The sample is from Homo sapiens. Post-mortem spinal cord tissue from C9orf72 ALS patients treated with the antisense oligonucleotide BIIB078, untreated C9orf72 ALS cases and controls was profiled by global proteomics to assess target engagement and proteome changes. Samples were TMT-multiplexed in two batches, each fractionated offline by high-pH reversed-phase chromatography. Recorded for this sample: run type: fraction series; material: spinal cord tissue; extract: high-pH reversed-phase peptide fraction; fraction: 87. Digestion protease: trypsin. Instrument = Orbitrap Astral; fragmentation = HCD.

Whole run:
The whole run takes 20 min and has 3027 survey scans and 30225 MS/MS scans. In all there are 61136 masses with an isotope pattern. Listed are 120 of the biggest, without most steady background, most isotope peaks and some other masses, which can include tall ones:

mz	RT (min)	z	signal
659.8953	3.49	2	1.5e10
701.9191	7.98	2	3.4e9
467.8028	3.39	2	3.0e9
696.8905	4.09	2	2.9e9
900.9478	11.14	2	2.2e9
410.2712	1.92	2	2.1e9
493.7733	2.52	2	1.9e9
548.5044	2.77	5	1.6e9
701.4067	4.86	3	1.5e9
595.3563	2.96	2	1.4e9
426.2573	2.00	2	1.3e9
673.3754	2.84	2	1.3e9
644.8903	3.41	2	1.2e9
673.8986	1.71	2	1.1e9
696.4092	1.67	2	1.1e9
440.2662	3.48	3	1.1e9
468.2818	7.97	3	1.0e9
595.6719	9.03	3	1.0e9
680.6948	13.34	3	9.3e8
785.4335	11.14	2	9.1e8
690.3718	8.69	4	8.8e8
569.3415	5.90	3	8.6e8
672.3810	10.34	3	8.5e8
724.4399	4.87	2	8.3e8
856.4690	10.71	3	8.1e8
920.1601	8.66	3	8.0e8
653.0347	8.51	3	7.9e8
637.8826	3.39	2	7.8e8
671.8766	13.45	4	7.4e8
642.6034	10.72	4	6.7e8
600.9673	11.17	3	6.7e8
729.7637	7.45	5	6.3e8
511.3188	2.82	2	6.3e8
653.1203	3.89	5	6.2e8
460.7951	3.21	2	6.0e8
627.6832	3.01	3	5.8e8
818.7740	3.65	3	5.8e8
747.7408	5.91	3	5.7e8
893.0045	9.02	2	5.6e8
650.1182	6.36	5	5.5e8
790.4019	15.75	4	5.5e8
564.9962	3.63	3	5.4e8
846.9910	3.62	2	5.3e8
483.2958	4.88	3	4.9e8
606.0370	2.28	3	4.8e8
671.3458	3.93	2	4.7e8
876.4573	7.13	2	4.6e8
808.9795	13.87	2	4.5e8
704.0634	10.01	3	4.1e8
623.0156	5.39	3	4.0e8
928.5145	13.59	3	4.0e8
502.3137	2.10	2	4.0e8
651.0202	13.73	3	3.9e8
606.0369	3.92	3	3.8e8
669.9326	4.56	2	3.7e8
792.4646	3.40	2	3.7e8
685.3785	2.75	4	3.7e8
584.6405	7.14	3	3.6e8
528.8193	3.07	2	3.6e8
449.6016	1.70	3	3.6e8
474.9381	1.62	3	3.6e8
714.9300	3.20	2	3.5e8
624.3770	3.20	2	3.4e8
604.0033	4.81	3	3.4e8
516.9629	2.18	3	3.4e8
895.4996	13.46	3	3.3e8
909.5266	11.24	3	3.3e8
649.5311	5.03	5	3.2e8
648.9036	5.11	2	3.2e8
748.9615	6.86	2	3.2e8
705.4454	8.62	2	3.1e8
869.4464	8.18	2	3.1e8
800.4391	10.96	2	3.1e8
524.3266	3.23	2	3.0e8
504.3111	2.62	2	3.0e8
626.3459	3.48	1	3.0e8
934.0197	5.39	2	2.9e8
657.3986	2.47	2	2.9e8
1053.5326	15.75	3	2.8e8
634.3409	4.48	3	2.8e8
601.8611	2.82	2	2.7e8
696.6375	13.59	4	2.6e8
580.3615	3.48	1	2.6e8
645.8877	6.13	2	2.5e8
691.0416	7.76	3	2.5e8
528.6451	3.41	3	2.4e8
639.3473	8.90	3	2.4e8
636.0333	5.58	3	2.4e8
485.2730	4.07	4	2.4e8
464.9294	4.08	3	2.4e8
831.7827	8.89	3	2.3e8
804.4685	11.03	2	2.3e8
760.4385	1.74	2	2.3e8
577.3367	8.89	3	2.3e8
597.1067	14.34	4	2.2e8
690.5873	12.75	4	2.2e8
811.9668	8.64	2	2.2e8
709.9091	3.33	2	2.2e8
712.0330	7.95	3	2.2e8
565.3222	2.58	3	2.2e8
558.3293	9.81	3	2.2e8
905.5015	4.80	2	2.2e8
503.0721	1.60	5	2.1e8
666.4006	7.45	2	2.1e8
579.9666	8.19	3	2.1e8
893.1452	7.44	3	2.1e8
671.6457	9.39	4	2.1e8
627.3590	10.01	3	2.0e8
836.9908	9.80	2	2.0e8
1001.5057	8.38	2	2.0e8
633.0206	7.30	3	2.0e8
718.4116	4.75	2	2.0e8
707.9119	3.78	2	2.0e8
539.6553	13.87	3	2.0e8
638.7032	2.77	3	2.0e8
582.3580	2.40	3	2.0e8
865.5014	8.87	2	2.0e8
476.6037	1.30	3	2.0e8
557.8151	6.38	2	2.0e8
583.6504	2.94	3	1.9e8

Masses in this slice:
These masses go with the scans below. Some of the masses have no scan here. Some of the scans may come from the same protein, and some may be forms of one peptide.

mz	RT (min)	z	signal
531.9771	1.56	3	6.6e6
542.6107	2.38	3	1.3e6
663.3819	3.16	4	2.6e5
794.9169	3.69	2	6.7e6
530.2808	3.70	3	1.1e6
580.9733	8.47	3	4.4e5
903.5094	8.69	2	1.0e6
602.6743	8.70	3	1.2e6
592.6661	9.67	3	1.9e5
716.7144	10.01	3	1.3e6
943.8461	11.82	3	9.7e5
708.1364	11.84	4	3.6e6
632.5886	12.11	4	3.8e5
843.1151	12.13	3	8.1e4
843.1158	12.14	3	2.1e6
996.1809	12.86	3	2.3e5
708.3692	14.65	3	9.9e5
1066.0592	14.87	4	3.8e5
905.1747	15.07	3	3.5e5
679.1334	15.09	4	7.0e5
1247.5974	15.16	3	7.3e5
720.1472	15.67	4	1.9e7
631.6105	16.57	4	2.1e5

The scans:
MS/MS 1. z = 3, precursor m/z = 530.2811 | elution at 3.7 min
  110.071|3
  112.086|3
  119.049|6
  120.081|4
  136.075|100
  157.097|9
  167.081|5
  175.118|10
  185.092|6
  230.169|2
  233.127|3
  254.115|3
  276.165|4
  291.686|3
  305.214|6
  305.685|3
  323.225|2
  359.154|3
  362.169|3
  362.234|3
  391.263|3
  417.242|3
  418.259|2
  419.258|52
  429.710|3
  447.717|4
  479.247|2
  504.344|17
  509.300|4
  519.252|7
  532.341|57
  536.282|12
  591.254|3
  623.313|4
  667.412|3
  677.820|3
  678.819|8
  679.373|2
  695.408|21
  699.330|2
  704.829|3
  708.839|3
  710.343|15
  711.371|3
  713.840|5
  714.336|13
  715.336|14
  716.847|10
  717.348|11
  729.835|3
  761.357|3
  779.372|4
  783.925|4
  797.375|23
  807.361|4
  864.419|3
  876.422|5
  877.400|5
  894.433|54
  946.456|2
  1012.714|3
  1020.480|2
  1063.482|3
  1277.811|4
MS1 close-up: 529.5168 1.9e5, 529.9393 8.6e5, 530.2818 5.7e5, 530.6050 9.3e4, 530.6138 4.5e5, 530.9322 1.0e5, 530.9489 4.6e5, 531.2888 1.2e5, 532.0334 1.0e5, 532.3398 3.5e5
Match: [TMTpro]-NLYPSSSPYTR
Probability correct: 0.99
Close rivals: -
Fragment matches:
  112.09 immonium R-NH3
  136.08 immonium Y
  157.10 int(PS-CO)
  167.08 int(PS-H2O)
  175.12 y_1
  185.09 int(PS)
  276.17 y_2
  305.21 cleaved tag
  359.15 int(PSSS)
  362.17 int(PYT)
  391.26 a_1
  419.26 b_1
  447.72 y_8^2
  504.34 a_2
  519.25 y_4-NH3
  532.34 b_2
  536.28 y_4
  623.31 y_5
  667.41 a_3
  695.41 b_3
  710.34 y_6
  779.37 y_7-H2O
  797.38 y_7
  876.42 y_8-H2O
  877.40 y_8-NH3
  894.43 y_8

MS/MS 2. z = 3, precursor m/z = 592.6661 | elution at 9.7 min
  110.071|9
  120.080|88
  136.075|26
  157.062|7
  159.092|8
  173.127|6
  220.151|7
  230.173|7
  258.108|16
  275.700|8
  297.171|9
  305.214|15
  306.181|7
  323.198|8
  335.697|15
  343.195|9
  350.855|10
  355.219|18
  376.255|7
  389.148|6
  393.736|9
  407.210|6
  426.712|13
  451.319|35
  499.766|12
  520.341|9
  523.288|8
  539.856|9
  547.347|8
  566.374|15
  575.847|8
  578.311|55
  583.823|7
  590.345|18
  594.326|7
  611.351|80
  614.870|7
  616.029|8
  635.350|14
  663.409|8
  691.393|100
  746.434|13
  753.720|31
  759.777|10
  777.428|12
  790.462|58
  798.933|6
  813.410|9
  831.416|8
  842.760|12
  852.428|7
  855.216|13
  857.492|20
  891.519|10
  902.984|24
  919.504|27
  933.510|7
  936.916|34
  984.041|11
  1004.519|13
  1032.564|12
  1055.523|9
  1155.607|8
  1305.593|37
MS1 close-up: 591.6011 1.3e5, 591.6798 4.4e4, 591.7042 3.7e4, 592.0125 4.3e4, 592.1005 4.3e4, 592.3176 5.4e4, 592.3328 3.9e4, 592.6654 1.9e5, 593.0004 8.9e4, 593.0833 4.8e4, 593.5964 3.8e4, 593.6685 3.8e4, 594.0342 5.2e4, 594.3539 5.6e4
Match: [TMTpro]-TGDIVEFVC[Carbamidomethyl]K[TMTpro]
Probability correct: 0.99
Close rivals: -
Fragment matches:
  120.08 immonium F
  305.21 cleaved tag
  306.18 y_2^2
  451.32 y_1
  578.31 b_3
  594.33 y_2-NH3
  611.35 y_2
  691.39 b_4
  790.46 b_5
  857.49 y_4
  919.50 b_6

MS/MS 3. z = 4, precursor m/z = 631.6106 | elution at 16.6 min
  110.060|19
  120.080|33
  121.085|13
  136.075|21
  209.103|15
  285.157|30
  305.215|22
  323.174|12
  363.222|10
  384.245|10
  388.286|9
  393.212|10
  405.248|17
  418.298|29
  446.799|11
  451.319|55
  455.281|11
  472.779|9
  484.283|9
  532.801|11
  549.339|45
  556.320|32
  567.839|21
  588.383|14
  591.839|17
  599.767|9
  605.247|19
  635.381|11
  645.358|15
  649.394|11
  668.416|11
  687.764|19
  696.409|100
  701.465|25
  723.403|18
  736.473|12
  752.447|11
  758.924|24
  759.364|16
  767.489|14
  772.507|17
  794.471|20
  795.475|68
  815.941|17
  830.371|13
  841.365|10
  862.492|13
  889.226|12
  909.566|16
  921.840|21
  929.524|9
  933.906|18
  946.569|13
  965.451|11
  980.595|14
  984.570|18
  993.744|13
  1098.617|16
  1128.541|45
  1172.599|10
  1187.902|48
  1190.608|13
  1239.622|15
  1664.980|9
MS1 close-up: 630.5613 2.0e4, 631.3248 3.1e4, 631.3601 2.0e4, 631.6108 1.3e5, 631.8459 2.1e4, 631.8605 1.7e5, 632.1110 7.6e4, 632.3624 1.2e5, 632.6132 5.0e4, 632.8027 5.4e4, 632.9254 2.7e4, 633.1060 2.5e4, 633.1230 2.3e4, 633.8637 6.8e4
Match: [TMTpro]-IMFVVNAVYAMAHALHK[TMTpro]
Probability correct: 0.99
Close rivals: -
Fragment matches:
  120.08 immonium F
  136.08 immonium Y
  209.10 int(AH)
  285.16 int(VNA)
  305.22 cleaved tag
  418.30 b_1
  451.32 y_1
  455.28 y_5^2
  549.34 b_2
  556.32 y_7^2
  588.38 y_2
  591.84 y_8^2
  668.42 a_3
  696.41 b_3
  701.47 y_3
  772.51 y_4
  795.48 b_4
  909.57 y_5
  980.60 y_6

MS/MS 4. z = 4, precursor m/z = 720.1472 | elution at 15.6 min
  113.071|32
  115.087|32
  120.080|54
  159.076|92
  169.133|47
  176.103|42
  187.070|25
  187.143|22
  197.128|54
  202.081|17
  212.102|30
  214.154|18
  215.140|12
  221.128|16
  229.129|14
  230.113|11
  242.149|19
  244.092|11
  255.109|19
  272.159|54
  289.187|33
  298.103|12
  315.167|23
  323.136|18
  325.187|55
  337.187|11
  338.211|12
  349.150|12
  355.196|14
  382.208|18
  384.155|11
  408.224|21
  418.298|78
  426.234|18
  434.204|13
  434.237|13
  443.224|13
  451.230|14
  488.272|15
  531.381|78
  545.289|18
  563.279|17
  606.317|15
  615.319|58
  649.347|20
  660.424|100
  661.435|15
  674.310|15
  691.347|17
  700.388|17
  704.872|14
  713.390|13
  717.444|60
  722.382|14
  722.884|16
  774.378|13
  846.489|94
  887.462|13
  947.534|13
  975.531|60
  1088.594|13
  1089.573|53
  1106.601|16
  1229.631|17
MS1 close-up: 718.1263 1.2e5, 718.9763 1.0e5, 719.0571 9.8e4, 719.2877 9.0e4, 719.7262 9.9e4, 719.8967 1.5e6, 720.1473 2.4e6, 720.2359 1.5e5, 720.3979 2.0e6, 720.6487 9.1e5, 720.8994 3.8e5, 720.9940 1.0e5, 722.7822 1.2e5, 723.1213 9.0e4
Match: [TMTpro]-LIESAEELIRDGRYTDATSK[TMTpro] at M+2
Probability correct: 0.55
Close rivals: -
Fragment matches:
  418.30 b_1
  531.38 b_2
  545.29 y_7^2
  615.32 y_19^4
  660.42 b_3
  947.53 b_6
  975.53 b_14^2
  1089.57 y_7
  1229.63 y_19^2

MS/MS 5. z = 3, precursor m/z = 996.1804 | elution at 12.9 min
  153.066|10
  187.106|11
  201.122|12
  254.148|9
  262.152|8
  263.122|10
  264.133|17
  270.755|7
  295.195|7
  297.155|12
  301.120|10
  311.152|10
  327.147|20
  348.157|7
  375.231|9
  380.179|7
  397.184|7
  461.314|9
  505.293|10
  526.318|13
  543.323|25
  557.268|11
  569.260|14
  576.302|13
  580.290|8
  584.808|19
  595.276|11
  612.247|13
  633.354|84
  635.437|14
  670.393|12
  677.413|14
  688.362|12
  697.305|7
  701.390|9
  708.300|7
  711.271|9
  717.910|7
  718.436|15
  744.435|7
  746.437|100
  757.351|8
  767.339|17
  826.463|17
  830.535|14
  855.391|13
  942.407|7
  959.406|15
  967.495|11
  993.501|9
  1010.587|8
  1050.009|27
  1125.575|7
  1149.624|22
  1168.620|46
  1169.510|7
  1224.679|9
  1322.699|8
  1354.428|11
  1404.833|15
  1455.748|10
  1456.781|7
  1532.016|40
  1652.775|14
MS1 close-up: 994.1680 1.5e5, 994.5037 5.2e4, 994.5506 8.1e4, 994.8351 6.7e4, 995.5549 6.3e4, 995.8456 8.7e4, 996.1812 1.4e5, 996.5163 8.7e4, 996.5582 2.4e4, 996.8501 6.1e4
Match: [TMTpro]-AEQIPPC[Carbamidomethyl]LTSESSLPSPWGTPALSR at M+1
Probability correct: 0.90
Close rivals: -
Fragment matches:
  262.15 y_2
  375.23 y_3
  505.29 b_2
  543.32 y_5
  576.30 y_11-NH3^2
  584.81 y_11^2
  633.35 b_3
  701.39 y_7
  718.44 a_4
  746.44 b_4
  826.46 b_5-NH3
  967.50 y_9-NH3
  1168.62 y_11
  1455.75 y_14

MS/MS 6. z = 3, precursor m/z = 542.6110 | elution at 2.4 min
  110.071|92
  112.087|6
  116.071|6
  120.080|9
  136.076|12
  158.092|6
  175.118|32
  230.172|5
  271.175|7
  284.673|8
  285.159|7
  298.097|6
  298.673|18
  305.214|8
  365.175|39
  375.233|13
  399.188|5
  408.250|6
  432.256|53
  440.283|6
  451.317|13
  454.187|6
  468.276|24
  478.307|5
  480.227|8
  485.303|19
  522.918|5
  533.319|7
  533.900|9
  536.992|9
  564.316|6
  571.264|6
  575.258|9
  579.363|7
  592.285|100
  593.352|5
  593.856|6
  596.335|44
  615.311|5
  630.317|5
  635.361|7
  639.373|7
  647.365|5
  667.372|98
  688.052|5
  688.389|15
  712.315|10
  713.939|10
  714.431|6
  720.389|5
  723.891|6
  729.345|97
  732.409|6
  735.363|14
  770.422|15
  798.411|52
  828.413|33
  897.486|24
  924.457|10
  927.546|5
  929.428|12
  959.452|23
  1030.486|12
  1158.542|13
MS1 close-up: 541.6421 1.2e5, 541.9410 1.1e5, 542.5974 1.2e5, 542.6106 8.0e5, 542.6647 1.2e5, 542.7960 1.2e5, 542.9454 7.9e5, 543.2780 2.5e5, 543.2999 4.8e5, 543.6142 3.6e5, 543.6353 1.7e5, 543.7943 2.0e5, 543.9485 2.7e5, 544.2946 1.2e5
Match: [TMTpro]-YQAMVHC[Carbamidomethyl]GSIR
Probability correct: 0.99
Close rivals: -
Fragment matches:
  110.07 immonium H
  112.09 immonium R-NH3
  136.08 immonium Y
  158.09 y_1-NH3
  175.12 y_1
  271.18 y_2-NH3
  298.10 int(HC[Carbamidomethyl])
  305.21 cleaved tag
  365.18 y_6^2
  375.23 y_3
  432.26 y_4
  440.28 a_1
  454.19 int(VHC[Carbamidomethyl]G)
  468.28 b_1
  480.23 y_8^2
  571.26 y_10-NH3^2
  575.26 y_5-NH3
  592.29 y_5
  596.34 b_2
  639.37 a_3
  667.37 b_3
  712.32 y_6-NH3
  729.35 y_6
  770.42 a_4
  798.41 b_4
  828.41 y_7
  897.49 b_5
  959.45 y_8
  1030.49 y_9
  1158.54 y_10

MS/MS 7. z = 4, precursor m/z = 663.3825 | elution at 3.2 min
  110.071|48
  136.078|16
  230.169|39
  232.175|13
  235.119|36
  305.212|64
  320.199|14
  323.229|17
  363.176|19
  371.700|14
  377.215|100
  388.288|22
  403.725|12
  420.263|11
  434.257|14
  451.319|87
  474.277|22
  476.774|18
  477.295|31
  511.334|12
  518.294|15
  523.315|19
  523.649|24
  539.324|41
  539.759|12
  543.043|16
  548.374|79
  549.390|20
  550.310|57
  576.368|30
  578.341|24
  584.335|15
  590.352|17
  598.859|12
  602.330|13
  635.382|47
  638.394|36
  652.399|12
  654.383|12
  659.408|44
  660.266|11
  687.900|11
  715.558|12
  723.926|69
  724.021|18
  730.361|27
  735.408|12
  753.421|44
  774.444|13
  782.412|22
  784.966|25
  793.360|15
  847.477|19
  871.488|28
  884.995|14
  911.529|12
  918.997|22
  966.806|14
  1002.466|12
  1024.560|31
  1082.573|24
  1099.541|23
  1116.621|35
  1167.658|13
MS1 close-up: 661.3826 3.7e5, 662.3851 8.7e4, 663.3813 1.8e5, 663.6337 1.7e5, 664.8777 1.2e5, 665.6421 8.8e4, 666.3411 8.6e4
Match: [TMTpro]-PHVDITDPEK[TMTpro]PHQPK[TMTpro]
Probability correct: 0.80
Close rivals: -
Fragment matches:
  110.07 immonium H
  305.21 cleaved tag
  363.18 int(PHQ)
  377.22 b_4^2
  451.32 y_1
  511.33 a_2
  523.65 y_8^3
  539.32 b_2
  548.37 y_2
  638.39 b_3
  659.41 y_3-NH3
  735.41 b_4-H2O
  753.42 b_4
  784.97 y_8^2
  1082.57 b_7
  1116.62 y_14-NH3^2

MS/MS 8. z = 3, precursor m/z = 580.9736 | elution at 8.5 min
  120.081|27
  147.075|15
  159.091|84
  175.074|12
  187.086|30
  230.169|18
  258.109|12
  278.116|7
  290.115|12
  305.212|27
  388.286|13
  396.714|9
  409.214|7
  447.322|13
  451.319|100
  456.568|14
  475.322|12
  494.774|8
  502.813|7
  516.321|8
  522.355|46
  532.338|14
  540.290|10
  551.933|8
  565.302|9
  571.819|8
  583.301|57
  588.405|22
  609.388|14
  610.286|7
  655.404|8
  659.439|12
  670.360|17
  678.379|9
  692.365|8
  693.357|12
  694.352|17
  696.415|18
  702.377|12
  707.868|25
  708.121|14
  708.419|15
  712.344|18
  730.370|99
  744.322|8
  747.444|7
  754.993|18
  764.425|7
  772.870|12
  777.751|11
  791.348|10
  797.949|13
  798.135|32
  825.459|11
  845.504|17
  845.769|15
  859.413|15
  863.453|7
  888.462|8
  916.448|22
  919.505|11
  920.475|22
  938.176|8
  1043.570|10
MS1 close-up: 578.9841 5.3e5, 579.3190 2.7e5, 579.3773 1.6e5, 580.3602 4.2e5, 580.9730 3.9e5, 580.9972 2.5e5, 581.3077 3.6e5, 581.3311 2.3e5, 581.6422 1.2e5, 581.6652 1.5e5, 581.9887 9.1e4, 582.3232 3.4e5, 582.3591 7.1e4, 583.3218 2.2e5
Match: [TMTpro]-YDFWESSAK[TMTpro]
Probability correct: 0.99
Close rivals: -
Fragment matches:
  120.08 immonium F
  159.09 immonium W
  305.21 cleaved tag
  451.32 y_1
  522.36 y_2
  583.30 b_2
  609.39 y_3
  696.42 y_4
  702.38 a_3
  730.37 b_3
  825.46 y_5
  916.45 b_4

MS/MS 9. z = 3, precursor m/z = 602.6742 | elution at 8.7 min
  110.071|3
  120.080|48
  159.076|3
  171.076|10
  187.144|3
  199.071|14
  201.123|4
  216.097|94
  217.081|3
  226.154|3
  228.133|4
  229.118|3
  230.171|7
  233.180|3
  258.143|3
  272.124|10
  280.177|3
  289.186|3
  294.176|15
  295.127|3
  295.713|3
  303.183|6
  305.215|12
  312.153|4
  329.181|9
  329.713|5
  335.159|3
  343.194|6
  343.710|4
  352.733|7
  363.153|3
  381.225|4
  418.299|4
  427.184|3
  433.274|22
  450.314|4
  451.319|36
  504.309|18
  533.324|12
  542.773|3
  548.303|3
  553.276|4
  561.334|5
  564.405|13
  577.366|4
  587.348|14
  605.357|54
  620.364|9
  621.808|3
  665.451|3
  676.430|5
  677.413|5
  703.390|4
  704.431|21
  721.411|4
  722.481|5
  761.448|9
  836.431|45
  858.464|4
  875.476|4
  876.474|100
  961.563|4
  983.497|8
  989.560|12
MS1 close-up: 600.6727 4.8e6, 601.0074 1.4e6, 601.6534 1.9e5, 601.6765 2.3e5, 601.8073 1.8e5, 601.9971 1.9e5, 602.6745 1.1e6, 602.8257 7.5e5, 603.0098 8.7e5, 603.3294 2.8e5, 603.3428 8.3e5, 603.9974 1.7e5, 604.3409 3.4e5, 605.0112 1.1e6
Match: [TMTpro]-LDSTDFTGTIK[TMTpro]
Probability correct: 0.99
Close rivals: -
Fragment matches:
  120.08 immonium F
  305.22 cleaved tag
  352.73 y_4-H2O^2
  418.30 b_1
  451.32 y_1
  533.32 b_2
  564.41 y_2
  620.36 b_3
  665.45 y_3
  703.39 b_4-H2O
  721.41 b_4
  722.48 y_4
  836.43 b_5
  983.50 b_6

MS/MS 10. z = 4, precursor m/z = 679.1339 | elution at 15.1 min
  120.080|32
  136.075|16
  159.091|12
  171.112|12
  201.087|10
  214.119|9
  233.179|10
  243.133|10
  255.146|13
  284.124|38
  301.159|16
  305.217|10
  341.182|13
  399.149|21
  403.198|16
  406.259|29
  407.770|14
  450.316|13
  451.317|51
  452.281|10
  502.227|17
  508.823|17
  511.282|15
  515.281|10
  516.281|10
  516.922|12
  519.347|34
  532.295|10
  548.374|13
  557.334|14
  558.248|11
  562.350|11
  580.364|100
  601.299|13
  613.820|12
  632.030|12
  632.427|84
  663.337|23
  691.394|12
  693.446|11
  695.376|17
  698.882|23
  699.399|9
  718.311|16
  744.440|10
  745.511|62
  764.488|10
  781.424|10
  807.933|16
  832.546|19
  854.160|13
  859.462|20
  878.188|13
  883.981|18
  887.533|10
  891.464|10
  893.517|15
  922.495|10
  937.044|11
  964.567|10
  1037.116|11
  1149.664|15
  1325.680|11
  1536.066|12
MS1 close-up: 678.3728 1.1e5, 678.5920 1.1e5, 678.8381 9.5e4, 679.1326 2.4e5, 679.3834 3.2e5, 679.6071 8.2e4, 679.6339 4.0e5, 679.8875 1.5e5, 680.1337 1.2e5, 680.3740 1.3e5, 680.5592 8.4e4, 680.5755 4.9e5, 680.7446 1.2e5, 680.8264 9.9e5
Match: [TMTpro]-TILLSTTDPADFAVAEALEK[TMTpro]
Probability correct: 0.99
Close rivals: -
Fragment matches:
  120.08 immonium F
  171.11 int(AV)
  201.09 int(AE)
  243.13 int(LE)
  284.12 int(DPA)
  399.15 int(DPAD)
  406.26 b_1
  451.32 y_1
  502.23 int(PADFA)
  519.35 b_2
  562.35 y_2-H2O
  580.36 y_2
  601.30 int(PADFAV)
  632.43 b_3
  693.45 y_3
  698.88 y_10^2
  745.51 b_4
  764.49 y_4
  832.55 b_5
  893.52 y_5
  964.57 y_6
  1149.66 b_8

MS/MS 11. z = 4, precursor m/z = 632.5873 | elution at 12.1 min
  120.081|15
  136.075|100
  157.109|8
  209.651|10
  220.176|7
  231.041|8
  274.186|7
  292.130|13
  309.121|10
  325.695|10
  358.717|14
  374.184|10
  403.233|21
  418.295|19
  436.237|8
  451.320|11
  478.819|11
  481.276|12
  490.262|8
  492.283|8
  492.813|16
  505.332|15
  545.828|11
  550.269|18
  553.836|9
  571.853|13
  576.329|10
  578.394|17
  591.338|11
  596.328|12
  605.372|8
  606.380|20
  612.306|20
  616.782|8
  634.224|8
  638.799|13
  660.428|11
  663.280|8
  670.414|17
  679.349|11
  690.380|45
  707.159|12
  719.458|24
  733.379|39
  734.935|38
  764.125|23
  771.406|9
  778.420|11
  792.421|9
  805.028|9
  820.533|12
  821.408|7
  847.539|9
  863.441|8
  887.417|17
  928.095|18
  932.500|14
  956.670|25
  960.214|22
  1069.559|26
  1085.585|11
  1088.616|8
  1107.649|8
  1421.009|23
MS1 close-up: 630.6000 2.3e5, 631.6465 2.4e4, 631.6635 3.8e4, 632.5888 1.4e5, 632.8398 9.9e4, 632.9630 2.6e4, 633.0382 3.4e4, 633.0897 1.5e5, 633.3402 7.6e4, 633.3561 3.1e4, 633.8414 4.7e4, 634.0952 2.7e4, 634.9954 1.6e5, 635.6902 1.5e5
Match: [TMTpro]-ISTLYYQLGDHELSLSEVR
Probability correct: 0.99
Close rivals: -
Fragment matches:
  136.08 immonium Y
  157.11 y_1-H2O
  274.19 y_2
  403.23 y_3
  418.30 b_1
  490.26 y_4
  505.33 b_2
  578.39 a_3
  606.38 b_3
  612.31 y_11-H2O^2
  690.38 y_6
  719.46 b_4
  733.38 y_13-NH3^2
  932.50 y_8
  1069.56 y_9

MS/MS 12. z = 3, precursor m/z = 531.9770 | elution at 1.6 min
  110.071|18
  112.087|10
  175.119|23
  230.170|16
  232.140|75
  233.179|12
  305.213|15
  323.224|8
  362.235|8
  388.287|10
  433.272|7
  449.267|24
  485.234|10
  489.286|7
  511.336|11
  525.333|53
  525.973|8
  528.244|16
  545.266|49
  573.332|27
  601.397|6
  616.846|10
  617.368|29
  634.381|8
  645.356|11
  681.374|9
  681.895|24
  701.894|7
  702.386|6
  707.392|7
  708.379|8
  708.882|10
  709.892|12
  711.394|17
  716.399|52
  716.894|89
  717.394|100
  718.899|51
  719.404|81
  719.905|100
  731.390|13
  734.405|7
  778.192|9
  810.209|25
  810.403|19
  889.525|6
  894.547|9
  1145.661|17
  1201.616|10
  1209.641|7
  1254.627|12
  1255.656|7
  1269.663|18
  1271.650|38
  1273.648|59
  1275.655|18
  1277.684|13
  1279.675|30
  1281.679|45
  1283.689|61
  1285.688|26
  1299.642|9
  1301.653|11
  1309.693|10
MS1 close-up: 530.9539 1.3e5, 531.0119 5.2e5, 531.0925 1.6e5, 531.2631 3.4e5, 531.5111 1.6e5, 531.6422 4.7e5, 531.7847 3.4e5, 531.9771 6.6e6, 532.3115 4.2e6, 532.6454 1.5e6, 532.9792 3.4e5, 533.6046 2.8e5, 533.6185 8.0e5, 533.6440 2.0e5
Match: [TMTpro]-GSPAK[TMTpro]PSEGR
Probability correct: 0.99
Close rivals: -
Fragment matches:
  112.09 immonium R-NH3
  175.12 y_1
  232.14 y_2
  305.21 cleaved tag
  362.24 b_1
  449.27 b_2
  489.29 y_6^2
  525.33 b_5^2
  525.97 prec-H2O^3
  528.24 y_5-NH3
  545.27 y_5
  573.33 y_8^2
  601.40 int(PAK[TMTpro])
  616.85 y_9^2
  681.90 b_8^2
  701.89 b_9-NH3^2
  1145.66 y_8

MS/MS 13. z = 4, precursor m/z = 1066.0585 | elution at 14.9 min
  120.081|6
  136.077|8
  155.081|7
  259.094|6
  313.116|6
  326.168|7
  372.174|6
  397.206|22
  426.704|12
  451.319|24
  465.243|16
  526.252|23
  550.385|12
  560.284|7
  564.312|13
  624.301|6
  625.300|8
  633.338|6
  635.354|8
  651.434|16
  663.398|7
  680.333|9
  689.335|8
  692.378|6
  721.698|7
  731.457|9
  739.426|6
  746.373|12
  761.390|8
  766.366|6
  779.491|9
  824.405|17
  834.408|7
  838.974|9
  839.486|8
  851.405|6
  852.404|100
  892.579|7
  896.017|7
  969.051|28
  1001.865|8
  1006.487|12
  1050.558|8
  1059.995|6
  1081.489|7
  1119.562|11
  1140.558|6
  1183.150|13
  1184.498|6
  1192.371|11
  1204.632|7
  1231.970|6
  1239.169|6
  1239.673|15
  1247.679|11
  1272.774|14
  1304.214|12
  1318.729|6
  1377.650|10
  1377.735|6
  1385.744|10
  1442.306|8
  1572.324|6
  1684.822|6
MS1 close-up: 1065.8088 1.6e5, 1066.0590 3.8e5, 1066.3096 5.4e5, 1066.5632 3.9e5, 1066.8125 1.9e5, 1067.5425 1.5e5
Match: [TMTpro]-C[Carbamidomethyl]VAGC[Carbamidomethyl]PGLEELYLESNNIFISERPTDVLQTVK[TMTpro] at M+1
Probability correct: 0.99
Close rivals: -
Fragment matches:
  120.08 immonium F
  136.08 immonium Y
  155.08 int(PG)
  259.09 int(EE)
  372.17 int(LEE)
  397.21 int(PGLE)
  451.32 y_1
  465.24 b_1
  526.25 int(PGLEE)
  550.39 y_2
  564.31 b_2
  635.35 b_3
  651.43 y_3
  692.38 b_4
  779.49 y_4
  824.41 a_5
  838.97 y_12^2
  852.40 b_5
  892.58 y_5
  969.05 y_14^2
  1006.49 b_7
  1119.56 b_8
  1183.15 y_18^2
  1239.17 y_19-NH3^2
  1239.67 y_19-NH3^2 13C
  1247.68 y_19^2
  1304.21 y_20^2
  1377.65 b_10
  1385.74 y_21^2
  1442.31 y_22^2
  1684.82 b_27^2

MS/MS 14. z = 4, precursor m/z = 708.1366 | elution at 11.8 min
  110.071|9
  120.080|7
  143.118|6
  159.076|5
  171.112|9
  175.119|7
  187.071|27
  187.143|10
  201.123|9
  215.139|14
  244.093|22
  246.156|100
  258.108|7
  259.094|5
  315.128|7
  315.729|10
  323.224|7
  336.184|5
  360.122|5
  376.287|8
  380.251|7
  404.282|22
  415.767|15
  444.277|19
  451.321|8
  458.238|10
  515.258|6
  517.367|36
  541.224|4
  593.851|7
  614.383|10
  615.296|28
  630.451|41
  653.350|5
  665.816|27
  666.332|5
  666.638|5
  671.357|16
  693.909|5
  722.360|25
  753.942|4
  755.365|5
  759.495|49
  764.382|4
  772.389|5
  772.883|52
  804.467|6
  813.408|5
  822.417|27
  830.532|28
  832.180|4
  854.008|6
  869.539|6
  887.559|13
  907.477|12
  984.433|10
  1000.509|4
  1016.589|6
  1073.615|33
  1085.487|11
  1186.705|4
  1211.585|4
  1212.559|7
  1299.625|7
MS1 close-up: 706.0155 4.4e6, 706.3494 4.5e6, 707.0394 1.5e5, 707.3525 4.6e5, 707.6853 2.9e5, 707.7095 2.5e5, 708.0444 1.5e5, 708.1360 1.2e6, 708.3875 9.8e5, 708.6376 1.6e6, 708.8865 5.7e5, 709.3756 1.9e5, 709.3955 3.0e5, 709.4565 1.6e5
Match: [TMTpro]-VLLEAGEGLVTITPTTGSDGRPDAR
Probability correct: 0.99
Close rivals: -
Fragment matches:
  143.12 int(GL-CO)
  159.08 int(TG)
  171.11 int(GL)
  175.12 y_1
  187.07 int(GE)
  187.14 int(TI-CO)
  201.12 int(VT)
  215.14 int(TI)
  244.09 int(GEG)
  246.16 y_2
  258.11 int(EAG)
  315.13 int(AGEG)
  336.18 y_6^2
  376.29 a_1
  404.28 b_1
  458.24 y_4
  517.37 b_2
  615.30 y_12^2
  630.45 b_3
  653.35 y_6-H2O
  665.82 y_13^2
  671.36 y_6
  722.36 y_14^2
  759.50 b_4
  764.38 y_15-NH3^2
  772.88 y_15^2
  813.41 y_16-H2O^2
  822.42 y_16^2
  830.53 b_5
  869.54 b_6-H2O
  887.56 b_6
  907.48 y_18^2
  1000.51 y_20^2
  1016.59 b_7
  1073.62 b_8
  1186.71 b_9
  1211.59 y_12-H2O
  1212.56 y_12-NH3

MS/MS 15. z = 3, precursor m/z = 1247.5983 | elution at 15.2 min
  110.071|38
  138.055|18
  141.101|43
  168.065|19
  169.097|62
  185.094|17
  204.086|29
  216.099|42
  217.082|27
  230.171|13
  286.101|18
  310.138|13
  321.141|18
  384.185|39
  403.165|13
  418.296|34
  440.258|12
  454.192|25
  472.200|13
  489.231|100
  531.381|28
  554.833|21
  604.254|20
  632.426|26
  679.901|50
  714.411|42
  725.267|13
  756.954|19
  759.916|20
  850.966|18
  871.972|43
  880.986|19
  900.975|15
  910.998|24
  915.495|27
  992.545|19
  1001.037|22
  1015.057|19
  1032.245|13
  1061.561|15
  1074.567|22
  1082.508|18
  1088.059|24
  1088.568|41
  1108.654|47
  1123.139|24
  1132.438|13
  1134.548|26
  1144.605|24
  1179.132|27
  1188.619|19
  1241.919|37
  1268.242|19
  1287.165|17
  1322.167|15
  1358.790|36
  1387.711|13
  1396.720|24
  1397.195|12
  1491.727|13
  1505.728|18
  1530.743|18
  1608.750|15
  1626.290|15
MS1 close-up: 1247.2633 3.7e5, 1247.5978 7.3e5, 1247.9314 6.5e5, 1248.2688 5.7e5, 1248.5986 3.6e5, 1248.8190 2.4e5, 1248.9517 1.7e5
Match: [TMTpro]-LITSFLELHC[Carbamidomethyl]LESPTELSQSSDSEAGDPASQS at M+1
Probability correct: 0.90
Close rivals: -
Fragment matches:
  110.07 immonium H
  141.10 int(PA-CO)
  169.10 int(PA)
  216.10 y_2-H2O
  217.08 y_2-NH3
  321.14 y_3
  384.19 int(PASQ)
  403.17 int(C[Carbamidomethyl]LE)
  418.30 b_1
  472.20 y_5-NH3
  489.23 y_5
  531.38 b_2
  604.25 y_6
  632.43 b_3
  679.90 b_9^2
  759.92 b_10^2
  871.97 b_12-H2O^2
  880.99 b_12^2
  915.50 b_13-H2O^2
  1088.06 b_16^2
  1088.57 b_16^2 13C
  1108.65 b_7
  1132.44 y_12-H2O
  1144.61 b_17^2
  1179.13 b_18-H2O^2
  1287.17 b_20-NH3^2
  1358.79 b_9
  1387.71 b_22-H2O^2
  1396.72 b_22^2
  1626.29 b_27^2

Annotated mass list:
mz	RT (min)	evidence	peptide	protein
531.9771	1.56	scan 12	[TMTpro]-GSPAK[TMTpro]PSEGR	NDUFV3
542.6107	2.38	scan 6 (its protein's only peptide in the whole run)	[TMTpro]-YQAMVHC[Carbamidomethyl]GSIR	GTPBP1 (rests on one peptide)
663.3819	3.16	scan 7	[TMTpro]-PHVDITDPEK[TMTpro]PHQPK[TMTpro] (uncertain)	NDUFV3, if the peptide is right
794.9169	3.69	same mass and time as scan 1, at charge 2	[TMTpro]-NLYPSSSPYTR	SUGT1
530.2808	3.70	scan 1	[TMTpro]-NLYPSSSPYTR	SUGT1
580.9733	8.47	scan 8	[TMTpro]-YDFWESSAK[TMTpro]	WNK2
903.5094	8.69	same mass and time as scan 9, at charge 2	[TMTpro]-LDSTDFTGTIK[TMTpro]	TFRC
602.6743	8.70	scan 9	[TMTpro]-LDSTDFTGTIK[TMTpro]	TFRC
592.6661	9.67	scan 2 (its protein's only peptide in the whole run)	[TMTpro]-TGDIVEFVC[Carbamidomethyl]K[TMTpro]	CFHR2 (rests on one peptide)
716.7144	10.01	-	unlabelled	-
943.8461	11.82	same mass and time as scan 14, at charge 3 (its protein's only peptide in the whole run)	[TMTpro]-VLLEAGEGLVTITPTTGSDGRPDAR	DPP3 (rests on one peptide)
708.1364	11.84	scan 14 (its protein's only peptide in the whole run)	[TMTpro]-VLLEAGEGLVTITPTTGSDGRPDAR	DPP3 (rests on one peptide)
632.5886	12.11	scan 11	[TMTpro]-ISTLYYQLGDHELSLSEVR	DNAJC3
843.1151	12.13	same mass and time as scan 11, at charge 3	[TMTpro]-ISTLYYQLGDHELSLSEVR	DNAJC3
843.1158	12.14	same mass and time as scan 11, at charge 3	[TMTpro]-ISTLYYQLGDHELSLSEVR	DNAJC3
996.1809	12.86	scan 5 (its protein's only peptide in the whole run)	[TMTpro]-AEQIPPC[Carbamidomethyl]LTSESSLPSPWGTPALSR at M+1	WDFY3 (rests on one peptide)
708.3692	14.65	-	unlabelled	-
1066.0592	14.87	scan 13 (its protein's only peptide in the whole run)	[TMTpro]-C[Carbamidomethyl]VAGC[Carbamidomethyl]PGLEELYLESNNIFISERPTDVLQTVK[TMTpro] at M+1	TBCE (rests on one peptide)
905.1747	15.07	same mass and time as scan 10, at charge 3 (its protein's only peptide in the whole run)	[TMTpro]-TILLSTTDPADFAVAEALEK[TMTpro]	AFDN (or a close relative) (rests on one peptide)
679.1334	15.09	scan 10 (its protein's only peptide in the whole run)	[TMTpro]-TILLSTTDPADFAVAEALEK[TMTpro]	AFDN (or a close relative) (rests on one peptide)
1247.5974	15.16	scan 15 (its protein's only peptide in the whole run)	[TMTpro]-LITSFLELHC[Carbamidomethyl]LESPTELSQSSDSEAGDPASQS at M+1	CYBC1 (rests on one peptide)
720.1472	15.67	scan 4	[TMTpro]-LIESAEELIRDGRYTDATSK[TMTpro] at M+2 (uncertain)	DNAJC3, if the peptide is right
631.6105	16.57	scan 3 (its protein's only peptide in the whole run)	[TMTpro]-IMFVVNAVYAMAHALHK[TMTpro]	GRM3 (rests on one peptide)